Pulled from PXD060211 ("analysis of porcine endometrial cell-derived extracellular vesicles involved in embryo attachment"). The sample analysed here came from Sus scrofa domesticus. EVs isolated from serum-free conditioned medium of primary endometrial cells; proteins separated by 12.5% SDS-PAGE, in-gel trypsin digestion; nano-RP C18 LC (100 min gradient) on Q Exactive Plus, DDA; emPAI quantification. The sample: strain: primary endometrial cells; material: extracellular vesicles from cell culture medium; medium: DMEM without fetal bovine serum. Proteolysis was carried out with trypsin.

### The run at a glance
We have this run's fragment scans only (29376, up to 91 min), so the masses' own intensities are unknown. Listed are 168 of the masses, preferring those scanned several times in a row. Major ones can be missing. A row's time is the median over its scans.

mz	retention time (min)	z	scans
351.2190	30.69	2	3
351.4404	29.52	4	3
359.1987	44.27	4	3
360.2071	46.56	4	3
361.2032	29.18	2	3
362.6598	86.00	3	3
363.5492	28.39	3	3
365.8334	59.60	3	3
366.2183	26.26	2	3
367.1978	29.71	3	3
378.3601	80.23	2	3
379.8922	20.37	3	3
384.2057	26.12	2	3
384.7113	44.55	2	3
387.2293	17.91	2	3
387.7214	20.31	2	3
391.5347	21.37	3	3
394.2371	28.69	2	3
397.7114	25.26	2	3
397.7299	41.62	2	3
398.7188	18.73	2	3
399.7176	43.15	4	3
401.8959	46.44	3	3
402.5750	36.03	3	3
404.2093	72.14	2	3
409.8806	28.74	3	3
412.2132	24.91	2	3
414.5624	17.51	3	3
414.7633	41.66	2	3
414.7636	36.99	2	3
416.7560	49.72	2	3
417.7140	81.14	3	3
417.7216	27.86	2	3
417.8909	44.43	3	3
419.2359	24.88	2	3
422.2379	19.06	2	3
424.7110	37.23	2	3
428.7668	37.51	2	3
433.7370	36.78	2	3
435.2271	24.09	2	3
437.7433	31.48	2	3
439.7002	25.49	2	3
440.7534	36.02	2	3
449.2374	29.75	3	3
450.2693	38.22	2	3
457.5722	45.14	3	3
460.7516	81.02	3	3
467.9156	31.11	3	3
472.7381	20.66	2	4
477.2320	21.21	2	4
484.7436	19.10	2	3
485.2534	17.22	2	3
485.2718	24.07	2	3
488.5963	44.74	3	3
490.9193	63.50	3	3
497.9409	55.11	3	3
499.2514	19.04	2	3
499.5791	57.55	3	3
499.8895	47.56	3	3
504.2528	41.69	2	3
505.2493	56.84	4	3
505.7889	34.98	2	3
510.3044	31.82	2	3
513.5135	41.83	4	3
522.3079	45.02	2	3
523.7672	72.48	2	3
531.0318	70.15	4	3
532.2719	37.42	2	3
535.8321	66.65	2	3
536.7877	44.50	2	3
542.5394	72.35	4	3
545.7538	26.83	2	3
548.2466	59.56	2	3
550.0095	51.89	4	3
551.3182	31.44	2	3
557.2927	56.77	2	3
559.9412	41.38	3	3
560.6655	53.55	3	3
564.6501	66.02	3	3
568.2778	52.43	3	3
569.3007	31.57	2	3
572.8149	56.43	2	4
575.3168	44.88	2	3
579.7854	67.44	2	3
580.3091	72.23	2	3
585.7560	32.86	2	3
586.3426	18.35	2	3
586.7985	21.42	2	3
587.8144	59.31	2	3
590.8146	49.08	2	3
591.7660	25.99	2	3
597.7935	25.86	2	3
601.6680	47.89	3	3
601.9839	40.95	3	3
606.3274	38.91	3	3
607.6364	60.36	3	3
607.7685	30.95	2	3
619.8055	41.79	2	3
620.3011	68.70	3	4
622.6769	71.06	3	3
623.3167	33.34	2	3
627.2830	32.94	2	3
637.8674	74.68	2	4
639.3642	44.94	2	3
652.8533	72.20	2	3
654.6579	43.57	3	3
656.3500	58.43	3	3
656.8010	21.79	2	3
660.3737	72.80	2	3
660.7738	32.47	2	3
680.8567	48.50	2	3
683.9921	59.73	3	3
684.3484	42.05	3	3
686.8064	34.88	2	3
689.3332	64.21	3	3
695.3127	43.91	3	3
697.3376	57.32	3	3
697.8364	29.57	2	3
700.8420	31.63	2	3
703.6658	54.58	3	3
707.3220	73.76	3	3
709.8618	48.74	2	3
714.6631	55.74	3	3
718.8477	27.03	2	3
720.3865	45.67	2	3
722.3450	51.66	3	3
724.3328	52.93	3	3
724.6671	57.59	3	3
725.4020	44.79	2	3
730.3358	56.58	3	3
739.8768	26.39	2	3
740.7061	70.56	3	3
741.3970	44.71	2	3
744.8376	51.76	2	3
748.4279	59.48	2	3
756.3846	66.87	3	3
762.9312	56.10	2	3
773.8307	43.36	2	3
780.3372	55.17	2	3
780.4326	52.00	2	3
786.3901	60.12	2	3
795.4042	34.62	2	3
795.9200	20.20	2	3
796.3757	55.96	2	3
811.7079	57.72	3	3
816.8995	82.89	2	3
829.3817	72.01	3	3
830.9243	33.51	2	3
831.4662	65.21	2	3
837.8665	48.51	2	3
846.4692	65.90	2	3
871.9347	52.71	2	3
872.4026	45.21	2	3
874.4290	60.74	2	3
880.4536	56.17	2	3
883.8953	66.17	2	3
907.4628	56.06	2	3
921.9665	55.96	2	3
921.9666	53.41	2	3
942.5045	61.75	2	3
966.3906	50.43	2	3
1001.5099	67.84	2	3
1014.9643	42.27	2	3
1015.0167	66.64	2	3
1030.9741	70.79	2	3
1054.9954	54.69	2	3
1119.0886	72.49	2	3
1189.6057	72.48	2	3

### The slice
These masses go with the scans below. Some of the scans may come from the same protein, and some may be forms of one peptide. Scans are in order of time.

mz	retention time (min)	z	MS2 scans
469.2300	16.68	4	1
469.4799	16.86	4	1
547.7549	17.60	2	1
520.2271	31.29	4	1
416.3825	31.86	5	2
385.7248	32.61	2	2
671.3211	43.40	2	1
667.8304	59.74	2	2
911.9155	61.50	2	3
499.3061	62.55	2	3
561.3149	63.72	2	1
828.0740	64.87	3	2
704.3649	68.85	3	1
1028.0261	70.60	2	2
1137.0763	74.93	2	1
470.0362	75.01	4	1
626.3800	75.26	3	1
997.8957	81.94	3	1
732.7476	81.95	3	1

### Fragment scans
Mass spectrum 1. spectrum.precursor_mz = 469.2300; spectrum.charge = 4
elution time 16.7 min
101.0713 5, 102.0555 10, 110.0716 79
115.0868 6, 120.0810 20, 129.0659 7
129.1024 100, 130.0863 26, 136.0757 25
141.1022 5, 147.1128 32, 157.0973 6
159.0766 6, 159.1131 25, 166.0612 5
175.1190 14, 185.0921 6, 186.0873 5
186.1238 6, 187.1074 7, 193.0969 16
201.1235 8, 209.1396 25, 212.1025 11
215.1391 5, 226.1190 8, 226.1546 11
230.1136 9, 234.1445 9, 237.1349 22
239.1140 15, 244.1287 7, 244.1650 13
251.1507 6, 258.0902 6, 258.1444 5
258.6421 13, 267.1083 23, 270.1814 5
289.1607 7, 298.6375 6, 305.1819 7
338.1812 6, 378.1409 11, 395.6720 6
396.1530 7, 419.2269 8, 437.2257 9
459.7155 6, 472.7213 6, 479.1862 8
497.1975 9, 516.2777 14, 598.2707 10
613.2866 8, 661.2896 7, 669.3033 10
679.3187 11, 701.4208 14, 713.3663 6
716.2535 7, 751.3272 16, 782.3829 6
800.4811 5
Sequences that fit:
- HEETPGHRPTTNPNASK via the M+1 peak | confident
Annotation:
immonium E: 102.06
immonium H: 110.07
y1-H2O: 129.10
y1-NH3: 130.09
y1: 147.11
y2: 234.14
a2: 239.11
y5 2+: 258.64
b2: 267.11
y3: 305.18
b3-H2O: 378.14
b3: 396.15
y4: 419.23
b8 2+: 472.72
b4-H2O: 479.19
b4: 497.20
y5: 516.28
y6-NH3: 613.29
b12 2+: 679.32
y7-H2O: 713.37

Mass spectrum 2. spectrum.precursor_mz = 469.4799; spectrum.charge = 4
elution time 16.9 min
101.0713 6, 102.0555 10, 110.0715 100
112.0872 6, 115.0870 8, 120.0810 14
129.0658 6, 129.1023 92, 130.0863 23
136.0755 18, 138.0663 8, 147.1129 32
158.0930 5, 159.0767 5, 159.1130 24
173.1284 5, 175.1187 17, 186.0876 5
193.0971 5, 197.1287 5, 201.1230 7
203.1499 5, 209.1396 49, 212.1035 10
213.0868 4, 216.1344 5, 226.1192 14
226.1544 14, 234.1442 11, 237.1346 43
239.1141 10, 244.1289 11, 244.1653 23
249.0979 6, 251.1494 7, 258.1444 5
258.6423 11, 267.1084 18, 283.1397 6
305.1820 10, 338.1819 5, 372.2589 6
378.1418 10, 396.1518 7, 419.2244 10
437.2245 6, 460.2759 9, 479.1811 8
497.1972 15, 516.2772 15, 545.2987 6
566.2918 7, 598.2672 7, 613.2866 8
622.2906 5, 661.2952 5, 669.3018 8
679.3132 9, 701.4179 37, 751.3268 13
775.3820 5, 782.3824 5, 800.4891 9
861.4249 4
Sequences that fit:
- HEETPGHRPTTNPNASK via the M+2 peak | confident
Annotation:
immonium E: 102.06
immonium H: 110.07
immonium R-NH3: 112.09
y1-H2O: 129.10
y1-NH3: 130.09
y1: 147.11
y2-H2O: 216.13
y2: 234.14
a2: 239.11
b2-H2O: 249.10
y5 2+: 258.64
b2: 267.11
PNA internal: 283.14
y3: 305.18
b3-H2O: 378.14
b3: 396.15
y4: 419.22
b4: 497.20
y5: 516.28
y6-NH3: 613.29
b11 2+: 622.29
b12 2+: 679.31

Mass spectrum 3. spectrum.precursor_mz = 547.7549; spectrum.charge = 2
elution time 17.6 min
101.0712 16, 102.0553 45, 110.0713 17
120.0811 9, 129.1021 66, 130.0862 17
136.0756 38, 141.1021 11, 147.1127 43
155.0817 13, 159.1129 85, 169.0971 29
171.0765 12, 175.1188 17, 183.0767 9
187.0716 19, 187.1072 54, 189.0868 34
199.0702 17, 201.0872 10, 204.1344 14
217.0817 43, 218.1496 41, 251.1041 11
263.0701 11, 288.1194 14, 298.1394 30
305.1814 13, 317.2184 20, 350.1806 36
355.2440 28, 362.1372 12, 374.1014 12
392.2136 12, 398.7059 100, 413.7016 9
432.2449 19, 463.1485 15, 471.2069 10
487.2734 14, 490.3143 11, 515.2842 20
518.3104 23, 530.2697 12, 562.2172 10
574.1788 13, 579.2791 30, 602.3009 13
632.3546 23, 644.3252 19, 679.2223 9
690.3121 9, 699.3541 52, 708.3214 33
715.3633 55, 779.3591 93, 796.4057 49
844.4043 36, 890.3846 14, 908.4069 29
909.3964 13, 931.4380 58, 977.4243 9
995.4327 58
Sequences that fit:
- VSEAEM[Oxidation]DVAK | confident
Annotation:
immonium E: 102.06
y1-H2O: 129.10
y1-NH3: 130.09
y1: 147.11
a2: 159.11
b2-H2O: 169.10
b2: 187.11
y2: 218.15
SEA internal: 288.12
b3-H2O: 298.14
y3: 317.22
M[Oxidation]DV internal: 362.14
y4: 432.24
AEM[Oxidation]D internal: 463.15
y5-CH4SO: 515.28
y5: 579.28
y6-CH4SO: 644.33
y6-H2O: 690.31
y6: 708.32
y7-CH4SO: 715.36
y7: 779.36
y8-CH4SO: 844.40
y8-H2O: 890.38
y8: 908.41
y9-CH4SO: 931.44
y9-H2O: 977.42
y9: 995.43
Further peaks fit a co-eluting peptide: RVVYNTQGSNESTGK, charge 3, m/z 547.27; its peaks: y2 204.13, y3 305.18, b3 355.24, y4 392.21, b4 518.31, b5 632.35

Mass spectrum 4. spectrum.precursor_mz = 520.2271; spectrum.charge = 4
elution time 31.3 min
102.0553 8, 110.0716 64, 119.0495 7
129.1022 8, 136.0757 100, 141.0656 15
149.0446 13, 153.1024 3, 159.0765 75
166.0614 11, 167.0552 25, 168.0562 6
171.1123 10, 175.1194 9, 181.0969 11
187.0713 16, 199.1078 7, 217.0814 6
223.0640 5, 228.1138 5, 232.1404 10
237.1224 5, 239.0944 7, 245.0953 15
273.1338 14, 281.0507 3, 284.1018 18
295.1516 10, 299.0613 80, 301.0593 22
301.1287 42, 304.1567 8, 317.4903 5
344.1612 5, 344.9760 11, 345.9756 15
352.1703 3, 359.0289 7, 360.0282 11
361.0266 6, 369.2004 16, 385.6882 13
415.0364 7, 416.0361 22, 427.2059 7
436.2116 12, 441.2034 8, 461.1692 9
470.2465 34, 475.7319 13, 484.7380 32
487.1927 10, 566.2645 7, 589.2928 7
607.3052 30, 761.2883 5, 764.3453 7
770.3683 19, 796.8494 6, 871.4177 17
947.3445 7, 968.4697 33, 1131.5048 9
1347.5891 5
Sequences that fit:
- DAYHPM[Oxidation]SEYPTYHTHGR | confident
Annotation:
immonium E: 102.06
immonium H: 110.07
immonium Y: 136.08
a2: 159.08
PT-CO internal: 171.11
y1: 175.12
PT-H2O internal: 181.10
b2: 187.07
PT internal: 199.11
SE internal: 217.08
y2: 232.14
PM[Oxidation] internal: 245.10
YH-CO internal: 273.13
y5-H2O 2+: 295.15
YH internal: 301.13
y5 2+: 304.16
y3-NH3: 352.17
y3: 369.20
y6 2+: 385.69
y7-H2O 2+: 427.21
y7 2+: 436.21
PM[Oxidation]SE internal: 461.17
y4: 470.25
y8-H2O 2+: 475.73
y8 2+: 484.74
b4: 487.19
y9 2+: 566.26
y5-H2O: 589.29
y5: 607.31
y6: 770.37
y7: 871.42
y8: 968.47

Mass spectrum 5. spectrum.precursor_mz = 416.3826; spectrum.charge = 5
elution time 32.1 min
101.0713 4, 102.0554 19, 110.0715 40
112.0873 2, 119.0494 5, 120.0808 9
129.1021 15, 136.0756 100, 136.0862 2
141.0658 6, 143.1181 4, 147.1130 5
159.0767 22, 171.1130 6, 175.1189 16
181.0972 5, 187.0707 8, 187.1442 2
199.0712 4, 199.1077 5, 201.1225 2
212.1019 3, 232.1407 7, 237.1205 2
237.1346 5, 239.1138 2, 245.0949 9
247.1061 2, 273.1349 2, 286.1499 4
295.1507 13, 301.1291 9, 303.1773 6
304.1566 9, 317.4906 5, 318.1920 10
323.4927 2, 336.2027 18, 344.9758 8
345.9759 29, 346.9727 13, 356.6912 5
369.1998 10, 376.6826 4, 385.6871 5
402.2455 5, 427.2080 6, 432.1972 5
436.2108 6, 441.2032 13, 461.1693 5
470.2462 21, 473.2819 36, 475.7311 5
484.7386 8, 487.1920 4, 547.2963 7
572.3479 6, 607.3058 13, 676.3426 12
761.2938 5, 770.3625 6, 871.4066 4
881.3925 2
The same neutral mass as scan 4, at another charge. The peaks in common include scan 4's y4, y5, y5 2+, y6, y6 2+, y7, y7 2+ and y8 2+.
Sequences that fit:
- DAYHPM[Oxidation]SEYPTYHTHGR | confident
Annotation:
immonium E: 102.06
immonium H: 110.07
immonium R-NH3: 112.09
immonium Y: 136.08
a2: 159.08
PT-CO internal: 171.11
y1: 175.12
PT-H2O internal: 181.10
b2: 187.07
PT internal: 199.11
y2: 232.14
HT internal: 239.11
PM[Oxidation] internal: 245.09
YH-CO internal: 273.13
y5-H2O 2+: 295.15
YH internal: 301.13
y5 2+: 304.16
y8 3+: 323.49
y3: 369.20
y6-H2O 2+: 376.68
y6 2+: 385.69
y7-H2O 2+: 427.21
y7 2+: 436.21
PM[Oxidation]SE internal: 461.17
y4: 470.25
y8-H2O 2+: 475.73
y8 2+: 484.74
b4: 487.19
y5: 607.31
y6: 770.36
y7: 871.41

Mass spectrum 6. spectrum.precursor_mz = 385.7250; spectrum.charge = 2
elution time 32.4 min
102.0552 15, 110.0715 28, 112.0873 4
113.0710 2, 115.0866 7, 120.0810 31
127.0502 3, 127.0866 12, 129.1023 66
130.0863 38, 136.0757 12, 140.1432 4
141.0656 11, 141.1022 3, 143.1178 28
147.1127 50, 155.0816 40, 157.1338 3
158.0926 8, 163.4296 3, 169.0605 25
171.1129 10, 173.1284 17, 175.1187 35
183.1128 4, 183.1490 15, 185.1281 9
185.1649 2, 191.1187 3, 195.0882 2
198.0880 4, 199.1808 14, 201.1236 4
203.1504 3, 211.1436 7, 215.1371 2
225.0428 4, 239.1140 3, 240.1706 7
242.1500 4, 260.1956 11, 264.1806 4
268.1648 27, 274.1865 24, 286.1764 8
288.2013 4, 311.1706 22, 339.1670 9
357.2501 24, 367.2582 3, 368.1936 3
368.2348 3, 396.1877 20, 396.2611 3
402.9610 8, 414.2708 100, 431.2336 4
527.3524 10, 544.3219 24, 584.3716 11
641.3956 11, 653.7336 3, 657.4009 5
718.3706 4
Sequences that fit:
- EGGLGPLK | confident
Annotation:
a1: 102.06
y1-H2O: 129.10
y1-NH3: 130.09
y1: 147.11
b2-H2O: 169.06
y2: 260.20
y5 2+: 264.18
LGP internal: 268.16
b4-H2O: 339.17
y3: 357.25
b5-H2O: 396.19
y4-H2O: 396.26
y4: 414.27
y5: 527.35
y6: 584.37
y7: 641.40

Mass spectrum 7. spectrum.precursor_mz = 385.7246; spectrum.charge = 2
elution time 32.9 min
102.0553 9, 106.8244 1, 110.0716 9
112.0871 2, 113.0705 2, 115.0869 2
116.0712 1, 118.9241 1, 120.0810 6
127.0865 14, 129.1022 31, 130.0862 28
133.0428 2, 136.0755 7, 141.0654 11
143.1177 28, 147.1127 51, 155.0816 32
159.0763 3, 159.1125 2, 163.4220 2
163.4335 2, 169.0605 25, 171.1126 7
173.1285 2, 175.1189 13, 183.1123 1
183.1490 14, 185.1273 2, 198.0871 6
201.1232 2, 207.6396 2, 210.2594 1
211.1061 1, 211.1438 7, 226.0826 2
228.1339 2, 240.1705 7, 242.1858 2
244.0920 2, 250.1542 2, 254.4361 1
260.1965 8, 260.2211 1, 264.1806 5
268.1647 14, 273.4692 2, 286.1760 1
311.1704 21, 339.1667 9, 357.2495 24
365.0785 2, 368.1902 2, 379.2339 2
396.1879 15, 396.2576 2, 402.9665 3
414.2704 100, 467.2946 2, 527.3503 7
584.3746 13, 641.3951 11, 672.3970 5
Same precursor as scan 6. Shared peaks include that scan's y1, y2, y3, y4, y5, y5 2+, y6 and y7.
Sequences that fit:
- EGGLGPLK | confident
Annotation:
a1: 102.06
GP-CO internal: 127.09
y1-H2O: 129.10
y1-NH3: 130.09
GL-CO internal: 143.12
y1: 147.11
GP internal: 155.08
a2: 159.08
b2-H2O: 169.06
GL internal: 171.11
PL-CO internal: 183.15
y4 2+: 207.64
PL internal: 211.14
b3-H2O: 226.08
GGL internal: 228.13
y2-H2O: 242.19
b3: 244.09
y2: 260.20
y5 2+: 264.18
LGP internal: 268.16
b4-H2O: 339.17
y3: 357.25
b5-H2O: 396.19
y4-H2O: 396.26
y4: 414.27
y5: 527.35
y6: 584.37
y7: 641.40

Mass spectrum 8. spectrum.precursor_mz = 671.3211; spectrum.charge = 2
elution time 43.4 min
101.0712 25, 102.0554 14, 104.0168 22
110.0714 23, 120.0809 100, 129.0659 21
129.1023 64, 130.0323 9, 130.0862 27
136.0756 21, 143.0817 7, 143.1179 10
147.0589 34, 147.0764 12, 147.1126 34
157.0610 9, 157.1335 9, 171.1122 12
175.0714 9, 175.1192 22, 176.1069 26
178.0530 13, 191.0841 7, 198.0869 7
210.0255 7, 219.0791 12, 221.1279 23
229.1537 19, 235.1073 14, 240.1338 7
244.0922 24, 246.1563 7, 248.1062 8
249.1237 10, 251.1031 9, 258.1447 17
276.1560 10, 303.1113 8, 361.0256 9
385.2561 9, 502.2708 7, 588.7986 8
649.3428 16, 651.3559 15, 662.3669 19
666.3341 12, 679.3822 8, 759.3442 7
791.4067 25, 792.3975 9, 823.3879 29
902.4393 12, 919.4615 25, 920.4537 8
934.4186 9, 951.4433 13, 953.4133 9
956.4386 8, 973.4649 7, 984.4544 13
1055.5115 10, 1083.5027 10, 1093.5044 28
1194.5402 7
Sequences that fit:
- FTC[+71.0371]QENYRPI | probable
Annotation:
immonium Q: 101.07
immonium E: 102.06
immonium F: 120.08
immonium Y: 136.08
a2: 221.13
y2: 229.15
b2: 249.12
y3: 385.26
y5: 662.37
y6: 791.41
y7-NH3: 902.44
y7: 919.46
y8: 1093.50
y9: 1194.54

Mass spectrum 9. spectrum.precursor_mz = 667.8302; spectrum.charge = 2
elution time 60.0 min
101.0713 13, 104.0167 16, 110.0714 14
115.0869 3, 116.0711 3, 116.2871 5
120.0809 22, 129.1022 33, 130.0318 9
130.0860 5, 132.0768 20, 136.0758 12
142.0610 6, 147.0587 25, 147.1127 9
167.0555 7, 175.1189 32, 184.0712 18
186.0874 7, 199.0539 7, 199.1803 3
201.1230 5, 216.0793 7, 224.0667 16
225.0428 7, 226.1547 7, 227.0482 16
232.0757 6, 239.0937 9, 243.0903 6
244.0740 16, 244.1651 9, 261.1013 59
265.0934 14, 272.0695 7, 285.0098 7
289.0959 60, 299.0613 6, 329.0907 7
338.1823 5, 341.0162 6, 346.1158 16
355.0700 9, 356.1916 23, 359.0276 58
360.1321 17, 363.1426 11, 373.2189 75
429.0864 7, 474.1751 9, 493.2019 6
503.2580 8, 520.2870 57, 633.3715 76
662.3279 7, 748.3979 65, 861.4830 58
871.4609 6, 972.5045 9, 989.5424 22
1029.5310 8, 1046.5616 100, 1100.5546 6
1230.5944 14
Sequences that fit:
- NC[+71.0371]GQLDIFPTR | probable
Annotation:
immonium Q: 101.07
immonium F: 120.08
y1: 175.12
GQ internal: 186.09
C[+71.0371]G internal: 232.08
a2: 261.10
b2-NH3: 272.07
b2: 289.10
b3-NH3: 329.09
b3: 346.12
y3-NH3: 356.19
C[+71.0371]GQ internal: 360.13
y3: 373.22
b4: 474.18
y4-NH3: 503.26
y4: 520.29
y5: 633.37
y6: 748.40
y7: 861.48
y8-NH3: 972.50
y8: 989.54
y9-NH3: 1029.53
y9: 1046.56

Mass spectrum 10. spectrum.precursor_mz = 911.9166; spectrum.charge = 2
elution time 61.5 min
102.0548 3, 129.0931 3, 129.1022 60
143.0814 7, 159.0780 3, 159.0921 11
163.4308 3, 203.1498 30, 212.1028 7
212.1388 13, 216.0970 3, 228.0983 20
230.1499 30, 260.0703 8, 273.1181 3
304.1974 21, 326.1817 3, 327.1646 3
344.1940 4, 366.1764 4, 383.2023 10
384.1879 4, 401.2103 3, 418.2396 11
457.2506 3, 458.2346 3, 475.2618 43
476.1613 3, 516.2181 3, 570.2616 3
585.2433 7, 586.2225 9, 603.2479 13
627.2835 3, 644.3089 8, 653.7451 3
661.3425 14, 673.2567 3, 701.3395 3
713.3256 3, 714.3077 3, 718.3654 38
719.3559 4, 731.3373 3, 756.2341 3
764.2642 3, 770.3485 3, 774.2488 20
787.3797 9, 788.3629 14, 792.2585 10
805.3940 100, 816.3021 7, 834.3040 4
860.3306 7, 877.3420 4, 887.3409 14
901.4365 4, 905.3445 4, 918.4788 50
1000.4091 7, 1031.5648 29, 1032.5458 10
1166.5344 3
Sequences that fit: unidentified

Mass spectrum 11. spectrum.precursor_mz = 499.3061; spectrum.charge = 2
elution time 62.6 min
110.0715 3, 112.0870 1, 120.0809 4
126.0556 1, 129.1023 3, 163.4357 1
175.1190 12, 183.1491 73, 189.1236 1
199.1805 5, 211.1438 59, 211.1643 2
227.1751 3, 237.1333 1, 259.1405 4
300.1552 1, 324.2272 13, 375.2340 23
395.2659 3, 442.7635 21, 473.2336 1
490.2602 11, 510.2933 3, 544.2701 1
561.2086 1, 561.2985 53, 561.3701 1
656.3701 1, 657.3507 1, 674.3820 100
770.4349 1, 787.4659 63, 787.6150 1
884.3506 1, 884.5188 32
Sequences that fit:
- IPLLADVTR | confident
Annotation:
immonium R-NH3: 112.09
y1: 175.12
a2: 183.15
LL-CO internal: 199.18
b2: 211.14
LL internal: 227.18
y2-NH3: 259.14
LAD internal: 300.16
b3: 324.23
y3: 375.23
PLLA internal: 395.27
y8 2+: 442.76
y4-NH3: 473.23
y4: 490.26
PLLAD internal: 510.29
y5-NH3: 544.27
y5: 561.30
y6-H2O: 656.37
y6-NH3: 657.35
y6: 674.38
y7-NH3: 770.43
y7: 787.47
y8: 884.52

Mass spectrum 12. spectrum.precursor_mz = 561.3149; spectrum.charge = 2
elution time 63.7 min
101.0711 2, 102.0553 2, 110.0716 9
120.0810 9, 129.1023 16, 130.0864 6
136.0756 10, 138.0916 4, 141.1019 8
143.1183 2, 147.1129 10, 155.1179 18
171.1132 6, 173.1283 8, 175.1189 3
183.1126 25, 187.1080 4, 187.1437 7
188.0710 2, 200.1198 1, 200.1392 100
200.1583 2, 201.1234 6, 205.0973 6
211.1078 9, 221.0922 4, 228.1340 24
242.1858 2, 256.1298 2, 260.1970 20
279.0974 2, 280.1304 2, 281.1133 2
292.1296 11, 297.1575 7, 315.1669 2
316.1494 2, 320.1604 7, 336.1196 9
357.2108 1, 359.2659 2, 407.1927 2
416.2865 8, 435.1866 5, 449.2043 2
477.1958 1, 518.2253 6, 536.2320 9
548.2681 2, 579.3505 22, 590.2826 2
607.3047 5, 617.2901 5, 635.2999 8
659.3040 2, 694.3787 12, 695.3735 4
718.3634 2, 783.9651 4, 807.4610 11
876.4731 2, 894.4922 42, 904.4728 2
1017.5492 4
Sequences that fit:
- NLSLDYGVLK | confident
Annotation:
y1-H2O: 129.10
y1-NH3: 130.09
immonium Y: 136.08
y1: 147.11
LS-CO internal: 173.13
LS-H2O internal: 183.11
a2: 200.14
LS internal: 201.12
b2-NH3: 211.11
YG internal: 221.09
b2: 228.13
y2-H2O: 242.19
y2: 260.20
DY internal: 279.10
b3-H2O: 297.16
b3: 315.17
SLD internal: 316.15
YGV internal: 320.16
DYG internal: 336.12
y3: 359.27
y4: 416.29
DYGV internal: 435.19
LDYG internal: 449.20
y5: 579.35
y6: 694.38
y7: 807.46
y8: 894.49

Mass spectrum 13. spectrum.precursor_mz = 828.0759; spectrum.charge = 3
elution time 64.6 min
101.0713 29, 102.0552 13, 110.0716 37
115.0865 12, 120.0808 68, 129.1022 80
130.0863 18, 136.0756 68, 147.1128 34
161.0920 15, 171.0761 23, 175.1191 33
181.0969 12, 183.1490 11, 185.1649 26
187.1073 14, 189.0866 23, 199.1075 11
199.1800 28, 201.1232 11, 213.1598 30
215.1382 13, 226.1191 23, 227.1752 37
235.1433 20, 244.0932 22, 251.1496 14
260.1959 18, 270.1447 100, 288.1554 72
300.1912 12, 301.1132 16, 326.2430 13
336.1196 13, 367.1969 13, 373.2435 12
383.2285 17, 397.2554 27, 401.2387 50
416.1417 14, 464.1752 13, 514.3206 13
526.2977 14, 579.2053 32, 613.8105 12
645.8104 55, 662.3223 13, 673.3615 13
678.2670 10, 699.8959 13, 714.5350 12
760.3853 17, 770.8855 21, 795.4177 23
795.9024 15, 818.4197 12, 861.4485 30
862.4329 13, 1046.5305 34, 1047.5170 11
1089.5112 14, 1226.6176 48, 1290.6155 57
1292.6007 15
Sequences that fit:
- TSVLIVYGDQDPM[Oxidation]GQTSFEHLK via the M+1 peak | probable
Annotation:
immonium Q: 101.07
immonium E: 102.06
immonium H: 110.07
immonium F: 120.08
y1-H2O: 129.10
y1-NH3: 130.09
immonium Y: 136.08
y1: 147.11
a2: 161.09
b2-H2O: 171.08
VL-CO internal: 185.16
SV internal: 187.11
b2: 189.09
LI-CO internal: 199.18
VL internal: 213.16
LI internal: 227.18
DQ internal: 244.09
HL internal: 251.15
y2: 260.20
b3-H2O: 270.14
b3: 288.16
SVL internal: 300.19
GDQ internal: 301.11
VLI internal: 326.24
YGD internal: 336.12
a4: 373.24
b4-H2O: 383.23
y3: 397.26
b4: 401.24
GDQD internal: 416.14
YGDQ internal: 464.18
b5: 514.32
y4: 526.30
y11-CH4SO 2+: 613.81
y11 2+: 645.81
y5: 673.36
y7: 861.45
y9: 1046.53
y11-CH4SO: 1226.62
y11: 1290.62

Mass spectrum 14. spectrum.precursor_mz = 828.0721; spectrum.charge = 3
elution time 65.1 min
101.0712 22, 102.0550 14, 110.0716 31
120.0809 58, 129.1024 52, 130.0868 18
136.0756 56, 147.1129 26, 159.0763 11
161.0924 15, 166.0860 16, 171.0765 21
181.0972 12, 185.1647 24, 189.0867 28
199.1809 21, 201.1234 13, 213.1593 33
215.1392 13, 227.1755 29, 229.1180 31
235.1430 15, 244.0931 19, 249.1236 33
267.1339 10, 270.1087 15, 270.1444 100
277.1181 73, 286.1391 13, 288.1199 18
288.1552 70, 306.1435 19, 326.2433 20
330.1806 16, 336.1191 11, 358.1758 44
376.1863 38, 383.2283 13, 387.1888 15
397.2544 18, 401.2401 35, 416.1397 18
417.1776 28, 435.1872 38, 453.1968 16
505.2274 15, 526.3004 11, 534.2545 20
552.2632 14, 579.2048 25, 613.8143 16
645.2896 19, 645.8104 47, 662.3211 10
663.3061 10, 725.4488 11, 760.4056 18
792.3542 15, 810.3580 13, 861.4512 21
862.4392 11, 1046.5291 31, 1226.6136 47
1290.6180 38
Sequences that fit:
- TSVLIVYGDQDPM[Oxidation]GQTSFEHLK via the M+1 peak | probable
Annotation:
immonium Q: 101.07
immonium E: 102.06
immonium H: 110.07
immonium F: 120.08
y1-H2O: 129.10
y1-NH3: 130.09
immonium Y: 136.08
y1: 147.11
a2: 161.09
b2-H2O: 171.08
VL-CO internal: 185.16
b2: 189.09
LI-CO internal: 199.18
VL internal: 213.16
LI internal: 227.18
DQ internal: 244.09
FE-CO internal: 249.12
b3-H2O: 270.14
FE internal: 277.12
b3: 288.16
VLI internal: 326.24
YGD internal: 336.12
b4-H2O: 383.23
y3: 397.25
b4: 401.24
GDQD internal: 416.14
VYGD internal: 435.19
y4: 526.30
y11-CH4SO 2+: 613.81
y11 2+: 645.81
y6: 760.41
y7: 861.45
y9: 1046.53
y11-CH4SO: 1226.61
y11: 1290.62

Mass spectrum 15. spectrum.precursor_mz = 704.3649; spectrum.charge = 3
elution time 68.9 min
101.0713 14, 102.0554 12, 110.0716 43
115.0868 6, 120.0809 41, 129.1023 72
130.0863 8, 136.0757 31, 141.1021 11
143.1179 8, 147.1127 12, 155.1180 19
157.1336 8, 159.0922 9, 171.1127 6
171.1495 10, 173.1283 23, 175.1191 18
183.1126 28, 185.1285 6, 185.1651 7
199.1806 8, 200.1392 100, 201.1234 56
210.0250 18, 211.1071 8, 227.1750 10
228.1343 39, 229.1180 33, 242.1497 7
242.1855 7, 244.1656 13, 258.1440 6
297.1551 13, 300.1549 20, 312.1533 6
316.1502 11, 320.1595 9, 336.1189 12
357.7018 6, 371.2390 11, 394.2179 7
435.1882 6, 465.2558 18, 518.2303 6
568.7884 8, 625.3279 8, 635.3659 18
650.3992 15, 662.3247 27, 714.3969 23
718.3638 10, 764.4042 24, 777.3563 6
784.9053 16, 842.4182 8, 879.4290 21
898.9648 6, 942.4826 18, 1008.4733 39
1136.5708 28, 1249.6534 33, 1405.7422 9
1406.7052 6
Sequences that fit: none found

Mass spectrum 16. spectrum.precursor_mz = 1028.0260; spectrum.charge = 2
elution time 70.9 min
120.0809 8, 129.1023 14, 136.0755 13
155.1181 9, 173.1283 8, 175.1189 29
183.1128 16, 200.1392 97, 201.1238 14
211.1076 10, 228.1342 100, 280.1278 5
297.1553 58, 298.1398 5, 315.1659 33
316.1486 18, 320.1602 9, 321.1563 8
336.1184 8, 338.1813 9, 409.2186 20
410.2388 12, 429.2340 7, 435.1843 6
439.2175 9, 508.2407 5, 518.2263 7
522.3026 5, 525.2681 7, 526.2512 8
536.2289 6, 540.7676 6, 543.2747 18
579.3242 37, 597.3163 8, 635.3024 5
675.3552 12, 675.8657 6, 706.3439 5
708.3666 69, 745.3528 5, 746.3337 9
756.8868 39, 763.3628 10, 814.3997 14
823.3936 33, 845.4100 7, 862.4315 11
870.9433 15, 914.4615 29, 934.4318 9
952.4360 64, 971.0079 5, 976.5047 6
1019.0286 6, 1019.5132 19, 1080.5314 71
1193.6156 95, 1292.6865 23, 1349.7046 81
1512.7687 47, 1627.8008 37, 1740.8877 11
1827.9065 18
Against scan 12, this peptide measures about 933.42 Da heavier. Recurring here: that scan's b2 and b3. Shifted by that mass: that scan's y1 to 1080.53 (y9 here), y2 to 1193.62 (y10 here), y3 to 1292.69 (y11 here), y4 to 1349.70 (y12 here), y5 to 1512.77 (y13 here).
Sequences that fit:
- NLSLDYGVLKEDEGIAYR | confident
Annotation:
immonium Y: 136.08
LS-CO internal: 173.13
y1: 175.12
LS-H2O internal: 183.11
a2: 200.14
LS internal: 201.12
b2-NH3: 211.11
b2: 228.13
b3-H2O: 297.16
b3-NH3: 298.14
b3: 315.17
SLD internal: 316.15
YGV internal: 320.16
y2-NH3: 321.16
DYG internal: 336.12
y2: 338.18
y3: 409.22
b4-H2O: 410.24
LSLD internal: 429.23
DYGV internal: 435.18
y4: 522.30
b5-H2O: 525.27
b5-NH3: 526.25
y9 2+: 540.77
b5: 543.27
y5: 579.32
y10 2+: 597.32
y12 2+: 675.36
b6: 706.34
y6: 708.37
b7-H2O: 745.35
b7-NH3: 746.33
y13 2+: 756.89
b7: 763.36
y14 2+: 814.40
y7: 823.39
b8-NH3: 845.41
b8: 862.43
y15 2+: 870.94
y16 2+: 914.46
y8-H2O: 934.43
y8: 952.44
y17 2+: 971.01
parent-NH3 2+: 1019.51
y9: 1080.53
y10: 1193.62
y11: 1292.69
y12: 1349.70
y13: 1512.77
y14: 1627.80
y15: 1740.89
y16: 1827.91

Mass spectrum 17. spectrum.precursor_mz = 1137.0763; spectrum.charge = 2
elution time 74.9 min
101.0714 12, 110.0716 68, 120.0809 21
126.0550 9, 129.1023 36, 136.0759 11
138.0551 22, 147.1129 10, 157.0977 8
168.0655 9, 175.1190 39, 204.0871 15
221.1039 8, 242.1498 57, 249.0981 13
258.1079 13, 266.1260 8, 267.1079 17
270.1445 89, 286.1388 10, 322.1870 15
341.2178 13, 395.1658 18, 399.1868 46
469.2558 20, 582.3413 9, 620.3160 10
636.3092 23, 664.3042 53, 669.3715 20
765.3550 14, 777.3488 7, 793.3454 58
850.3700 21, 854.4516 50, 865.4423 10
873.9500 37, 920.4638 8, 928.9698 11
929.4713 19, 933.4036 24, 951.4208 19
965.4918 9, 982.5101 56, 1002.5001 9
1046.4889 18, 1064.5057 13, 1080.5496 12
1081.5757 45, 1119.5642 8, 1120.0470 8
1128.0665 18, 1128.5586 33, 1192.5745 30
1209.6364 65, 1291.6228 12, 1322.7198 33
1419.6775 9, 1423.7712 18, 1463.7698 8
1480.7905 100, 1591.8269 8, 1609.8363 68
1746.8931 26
Sequences that fit:
- [Acetyl]-AGVEQHEGTIQVQGQSLFFR | probable
Annotation:
immonium Q: 101.07
immonium H: 110.07
immonium F: 120.08
GV-CO internal: 129.10
GV internal: 157.10
y1: 175.12
a3: 242.15
HE-H2O internal: 249.10
EQ internal: 258.11
QH internal: 266.13
HE internal: 267.11
b3: 270.14
GVE internal: 286.14
y2: 322.19
IQV internal: 341.22
EQH internal: 395.17
b4: 399.19
y3: 469.26
y4: 582.34
a6: 636.31
b6: 664.30
y5: 669.37
a7: 765.36
b7: 793.35
b8: 850.37
y7: 854.45
y15-NH3 2+: 865.44
y15 2+: 873.95
y16-H2O 2+: 928.97
y16-NH3 2+: 929.47
b9-H2O: 933.40
b9: 951.42
y8-NH3: 965.49
y8: 982.51
y17 2+: 1002.50
b10-H2O: 1046.49
b10: 1064.51
y19 2+: 1080.55
y9: 1081.58
parent-H2O 2+: 1128.07
parent-NH3 2+: 1128.56
y10: 1209.64
b12: 1291.62
y11: 1322.72
b13: 1419.68
y12: 1423.77
y13-NH3: 1463.77
y13: 1480.79
y14-H2O: 1591.83
y14: 1609.84
y15: 1746.89

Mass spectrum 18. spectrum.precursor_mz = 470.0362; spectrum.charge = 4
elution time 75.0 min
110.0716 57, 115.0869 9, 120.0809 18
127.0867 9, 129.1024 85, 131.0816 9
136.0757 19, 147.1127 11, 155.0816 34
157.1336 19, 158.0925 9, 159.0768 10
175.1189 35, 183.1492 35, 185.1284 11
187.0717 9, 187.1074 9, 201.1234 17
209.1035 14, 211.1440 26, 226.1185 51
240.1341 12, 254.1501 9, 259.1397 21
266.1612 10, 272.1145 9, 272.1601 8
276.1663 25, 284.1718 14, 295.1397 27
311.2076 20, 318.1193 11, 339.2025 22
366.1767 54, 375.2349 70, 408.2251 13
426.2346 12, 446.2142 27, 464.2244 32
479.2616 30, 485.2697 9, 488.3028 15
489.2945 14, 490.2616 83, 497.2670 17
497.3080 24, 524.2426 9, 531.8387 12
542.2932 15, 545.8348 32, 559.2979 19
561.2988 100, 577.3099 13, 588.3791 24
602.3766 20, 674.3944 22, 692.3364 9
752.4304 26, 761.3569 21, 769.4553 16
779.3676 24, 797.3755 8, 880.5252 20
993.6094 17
Against scan 11, the neutral mass is about 879.52 Da heavier. Recurring here: that scan's y1, y3, y4 and y5.
Sequences that fit:
- KEGGLGPLKIPLLADVTR | confident
Annotation:
y1-NH3: 158.09
y1: 175.12
b2-H2O: 240.13
y2-NH3: 259.14
y2: 276.17
y3: 375.23
b5: 485.27
b10-H2O 2+: 488.30
y4: 490.26
b10 2+: 497.31
b6: 542.29
b11 2+: 545.83
y5: 561.30
b12 2+: 602.38
b8: 752.43
y7-H2O: 769.46
b9: 880.53
b10: 993.61

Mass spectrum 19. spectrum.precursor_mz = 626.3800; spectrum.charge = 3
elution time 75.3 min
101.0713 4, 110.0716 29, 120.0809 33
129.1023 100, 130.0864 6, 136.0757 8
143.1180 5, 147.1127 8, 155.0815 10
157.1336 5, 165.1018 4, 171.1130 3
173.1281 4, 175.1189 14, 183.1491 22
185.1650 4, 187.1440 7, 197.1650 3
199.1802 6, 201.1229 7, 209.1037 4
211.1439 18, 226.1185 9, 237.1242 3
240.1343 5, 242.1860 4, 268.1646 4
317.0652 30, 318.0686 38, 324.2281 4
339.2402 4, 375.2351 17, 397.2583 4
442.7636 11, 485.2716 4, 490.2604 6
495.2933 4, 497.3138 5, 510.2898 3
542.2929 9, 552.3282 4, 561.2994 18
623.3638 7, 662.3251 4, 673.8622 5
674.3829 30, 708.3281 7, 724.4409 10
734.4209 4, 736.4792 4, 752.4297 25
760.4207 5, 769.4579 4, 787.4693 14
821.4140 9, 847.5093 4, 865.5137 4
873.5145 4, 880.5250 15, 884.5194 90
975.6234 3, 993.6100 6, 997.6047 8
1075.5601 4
Same neutral mass as scan 18, at another charge and at about the same time. The peaks in common include scan 18's b6, b8, b9, b10, y1, y3, y4 and y5.
Sequences that fit:
- KEGGLGPLKIPLLADVTR | confident
Annotation:
y1: 175.12
y4-NH3 2+: 237.12
b2-H2O: 240.13
LGP internal: 268.16
IPL internal: 324.23
PLK internal: 339.24
y3: 375.24
y8 2+: 442.76
b5: 485.27
y4: 490.26
PLLAD internal: 510.29
b6: 542.29
y5: 561.30
y6: 674.38
b8-H2O: 734.42
b8: 752.43
y7-H2O: 769.46
y7: 787.47
b9: 880.53
y8: 884.52
b10: 993.61
y9: 997.60

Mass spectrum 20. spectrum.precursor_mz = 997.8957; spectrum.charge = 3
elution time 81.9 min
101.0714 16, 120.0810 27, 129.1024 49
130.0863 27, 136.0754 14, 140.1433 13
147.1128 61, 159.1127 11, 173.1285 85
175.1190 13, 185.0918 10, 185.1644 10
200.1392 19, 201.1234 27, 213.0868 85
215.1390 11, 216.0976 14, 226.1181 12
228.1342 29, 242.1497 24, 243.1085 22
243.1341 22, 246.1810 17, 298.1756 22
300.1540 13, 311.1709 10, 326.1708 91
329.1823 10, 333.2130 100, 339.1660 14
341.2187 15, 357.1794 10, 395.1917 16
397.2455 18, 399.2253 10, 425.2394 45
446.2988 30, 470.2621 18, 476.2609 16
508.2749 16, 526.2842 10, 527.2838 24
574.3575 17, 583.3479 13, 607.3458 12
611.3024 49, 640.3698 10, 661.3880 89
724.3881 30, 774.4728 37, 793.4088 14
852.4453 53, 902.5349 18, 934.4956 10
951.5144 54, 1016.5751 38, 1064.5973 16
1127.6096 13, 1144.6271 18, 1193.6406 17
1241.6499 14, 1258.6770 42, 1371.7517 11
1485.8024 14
Sequences that fit:
- SIPDIVGELQVIELNLNQNQISQISVK | probable
Annotation:
immonium Q: 101.07
y1-H2O: 129.10
y1-NH3: 130.09
y1: 147.11
a2: 173.13
PD-CO internal: 185.09
QV-CO internal: 200.14
b2: 201.12
PD internal: 213.09
y4-NH3 2+: 215.14
SQ internal: 216.10
QV internal: 228.13
LQ internal: 242.15
NQ internal: 243.11
EL internal: 243.13
y2: 246.18
b3: 298.18
GEL internal: 300.15
QIS-H2O internal: 311.17
IPD internal: 326.17
QIS internal: 329.18
y3: 333.21
ELN-H2O internal: 339.17
LQV internal: 341.22
ELN internal: 357.18
b4-H2O: 395.19
IVGE internal: 399.23
PDIV internal: 425.24
y4: 446.30
ELQV internal: 470.26
b5-H2O: 508.27
b5: 526.28
y5: 574.36
b6-H2O: 607.35
PDIVGE internal: 611.30
y6: 661.39
y7: 774.47
b8-H2O: 793.41
y8: 902.53
y9: 1016.58
y10-NH3: 1127.61
y10: 1144.63
y11-NH3: 1241.65
y11: 1258.68
y12: 1371.75
y13: 1485.80

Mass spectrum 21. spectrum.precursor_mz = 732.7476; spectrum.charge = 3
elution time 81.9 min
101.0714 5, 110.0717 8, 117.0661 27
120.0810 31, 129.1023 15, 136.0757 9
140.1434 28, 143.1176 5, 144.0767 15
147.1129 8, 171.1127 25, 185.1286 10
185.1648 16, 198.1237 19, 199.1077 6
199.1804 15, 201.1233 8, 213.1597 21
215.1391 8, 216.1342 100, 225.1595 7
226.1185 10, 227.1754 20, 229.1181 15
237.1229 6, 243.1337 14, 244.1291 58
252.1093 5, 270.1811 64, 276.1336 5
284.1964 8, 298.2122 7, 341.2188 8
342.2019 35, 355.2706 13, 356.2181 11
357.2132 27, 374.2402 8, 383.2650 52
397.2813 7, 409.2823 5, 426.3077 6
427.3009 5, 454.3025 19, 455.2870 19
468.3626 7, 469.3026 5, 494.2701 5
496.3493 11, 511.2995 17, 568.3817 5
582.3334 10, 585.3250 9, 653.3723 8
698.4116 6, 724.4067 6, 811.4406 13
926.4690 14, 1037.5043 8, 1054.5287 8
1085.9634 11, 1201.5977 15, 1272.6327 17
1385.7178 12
Sequences that fit:
- GSVLVELILAFQDSAAAHNLK | probable
Annotation:
immonium Q: 101.07
immonium H: 110.07
a2: 117.07
immonium F: 120.08
y1-H2O: 129.10
y1: 147.11
LA internal: 185.13
VL-CO internal: 185.16
LI-CO internal: 199.18
VE-CO internal: 201.12
VL internal: 213.16
EL-CO internal: 215.14
a3: 216.13
b3-H2O: 226.12
LI internal: 227.18
VE internal: 229.12
EL internal: 243.13
b3: 244.13
HN internal: 252.11
FQ internal: 276.13
ILA internal: 298.21
LVE internal: 342.20
ELI internal: 356.22
b4: 357.21
y3: 374.24
LVEL internal: 455.29
ELIL internal: 469.30
y4-NH3: 494.27
y4: 511.30
y5: 582.33
b6: 585.33
y6: 653.37
b7: 698.41
y7: 724.41
y8: 811.44
y9: 926.47
y10-NH3: 1037.50
y10: 1054.53
y11: 1201.60
y12: 1272.63
y13: 1385.72

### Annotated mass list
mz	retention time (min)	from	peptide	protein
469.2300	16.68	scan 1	HEETPGHRPTTNPNASK via the M+1 peak	CSRP1
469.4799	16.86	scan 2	HEETPGHRPTTNPNASK via the M+2 peak	CSRP1
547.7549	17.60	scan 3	VSEAEM[Oxidation]DVAK	CREG1
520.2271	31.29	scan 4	DAYHPM[Oxidation]SEYPTYHTHGR	Muc1
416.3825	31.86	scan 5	DAYHPM[Oxidation]SEYPTYHTHGR	Muc1
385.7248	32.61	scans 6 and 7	EGGLGPLK	PRDX2
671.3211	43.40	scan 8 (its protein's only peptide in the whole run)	FTC[+71.0371]QENYRPI	CD38 (rests on one peptide)
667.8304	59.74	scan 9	NC[+71.0371]GQLDIFPTR	Muc1
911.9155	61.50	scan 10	unknown	-
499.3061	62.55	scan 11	IPLLADVTR	PRDX2
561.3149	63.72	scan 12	NLSLDYGVLK	PRDX2
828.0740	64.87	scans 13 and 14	TSVLIVYGDQDPM[Oxidation]GQTSFEHLK via the M+1 peak	ABHD14B
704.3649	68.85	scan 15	unknown	-
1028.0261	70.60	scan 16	NLSLDYGVLKEDEGIAYR	PRDX2
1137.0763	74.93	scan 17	[Acetyl]-AGVEQHEGTIQVQGQSLFFR	ABHD14B
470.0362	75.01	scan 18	KEGGLGPLKIPLLADVTR	PRDX2
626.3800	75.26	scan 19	KEGGLGPLKIPLLADVTR	PRDX2
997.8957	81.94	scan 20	SIPDIVGELQVIELNLNQNQISQISVK	Leucine-rich repeat-containing protein 57 (A0A8D1WUH8)
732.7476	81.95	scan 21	GSVLVELILAFQDSAAAHNLK	Muc1

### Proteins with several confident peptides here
- Scans 4, 5, 9 and 21: 3 peptides of Mucin 1 (Muc1, A0A8B6PI35). These scans cover residues 1-21 and 92-119 of its 130 residues.
- Scans 6, 7, 11, 12, 16, 18 and 19: 5 peptides of Peroxiredoxin-2 (PRDX2, P52552). These scans cover residues 53-88 of its 127 residues.
- Scans 13, 14 and 17: 2 peptides of Putative protein-lysine deacylase ABHD14B (ABHD14B, A0A4X1SEA1). These scans cover residues 2-21 and 151-172 of its 209 residues.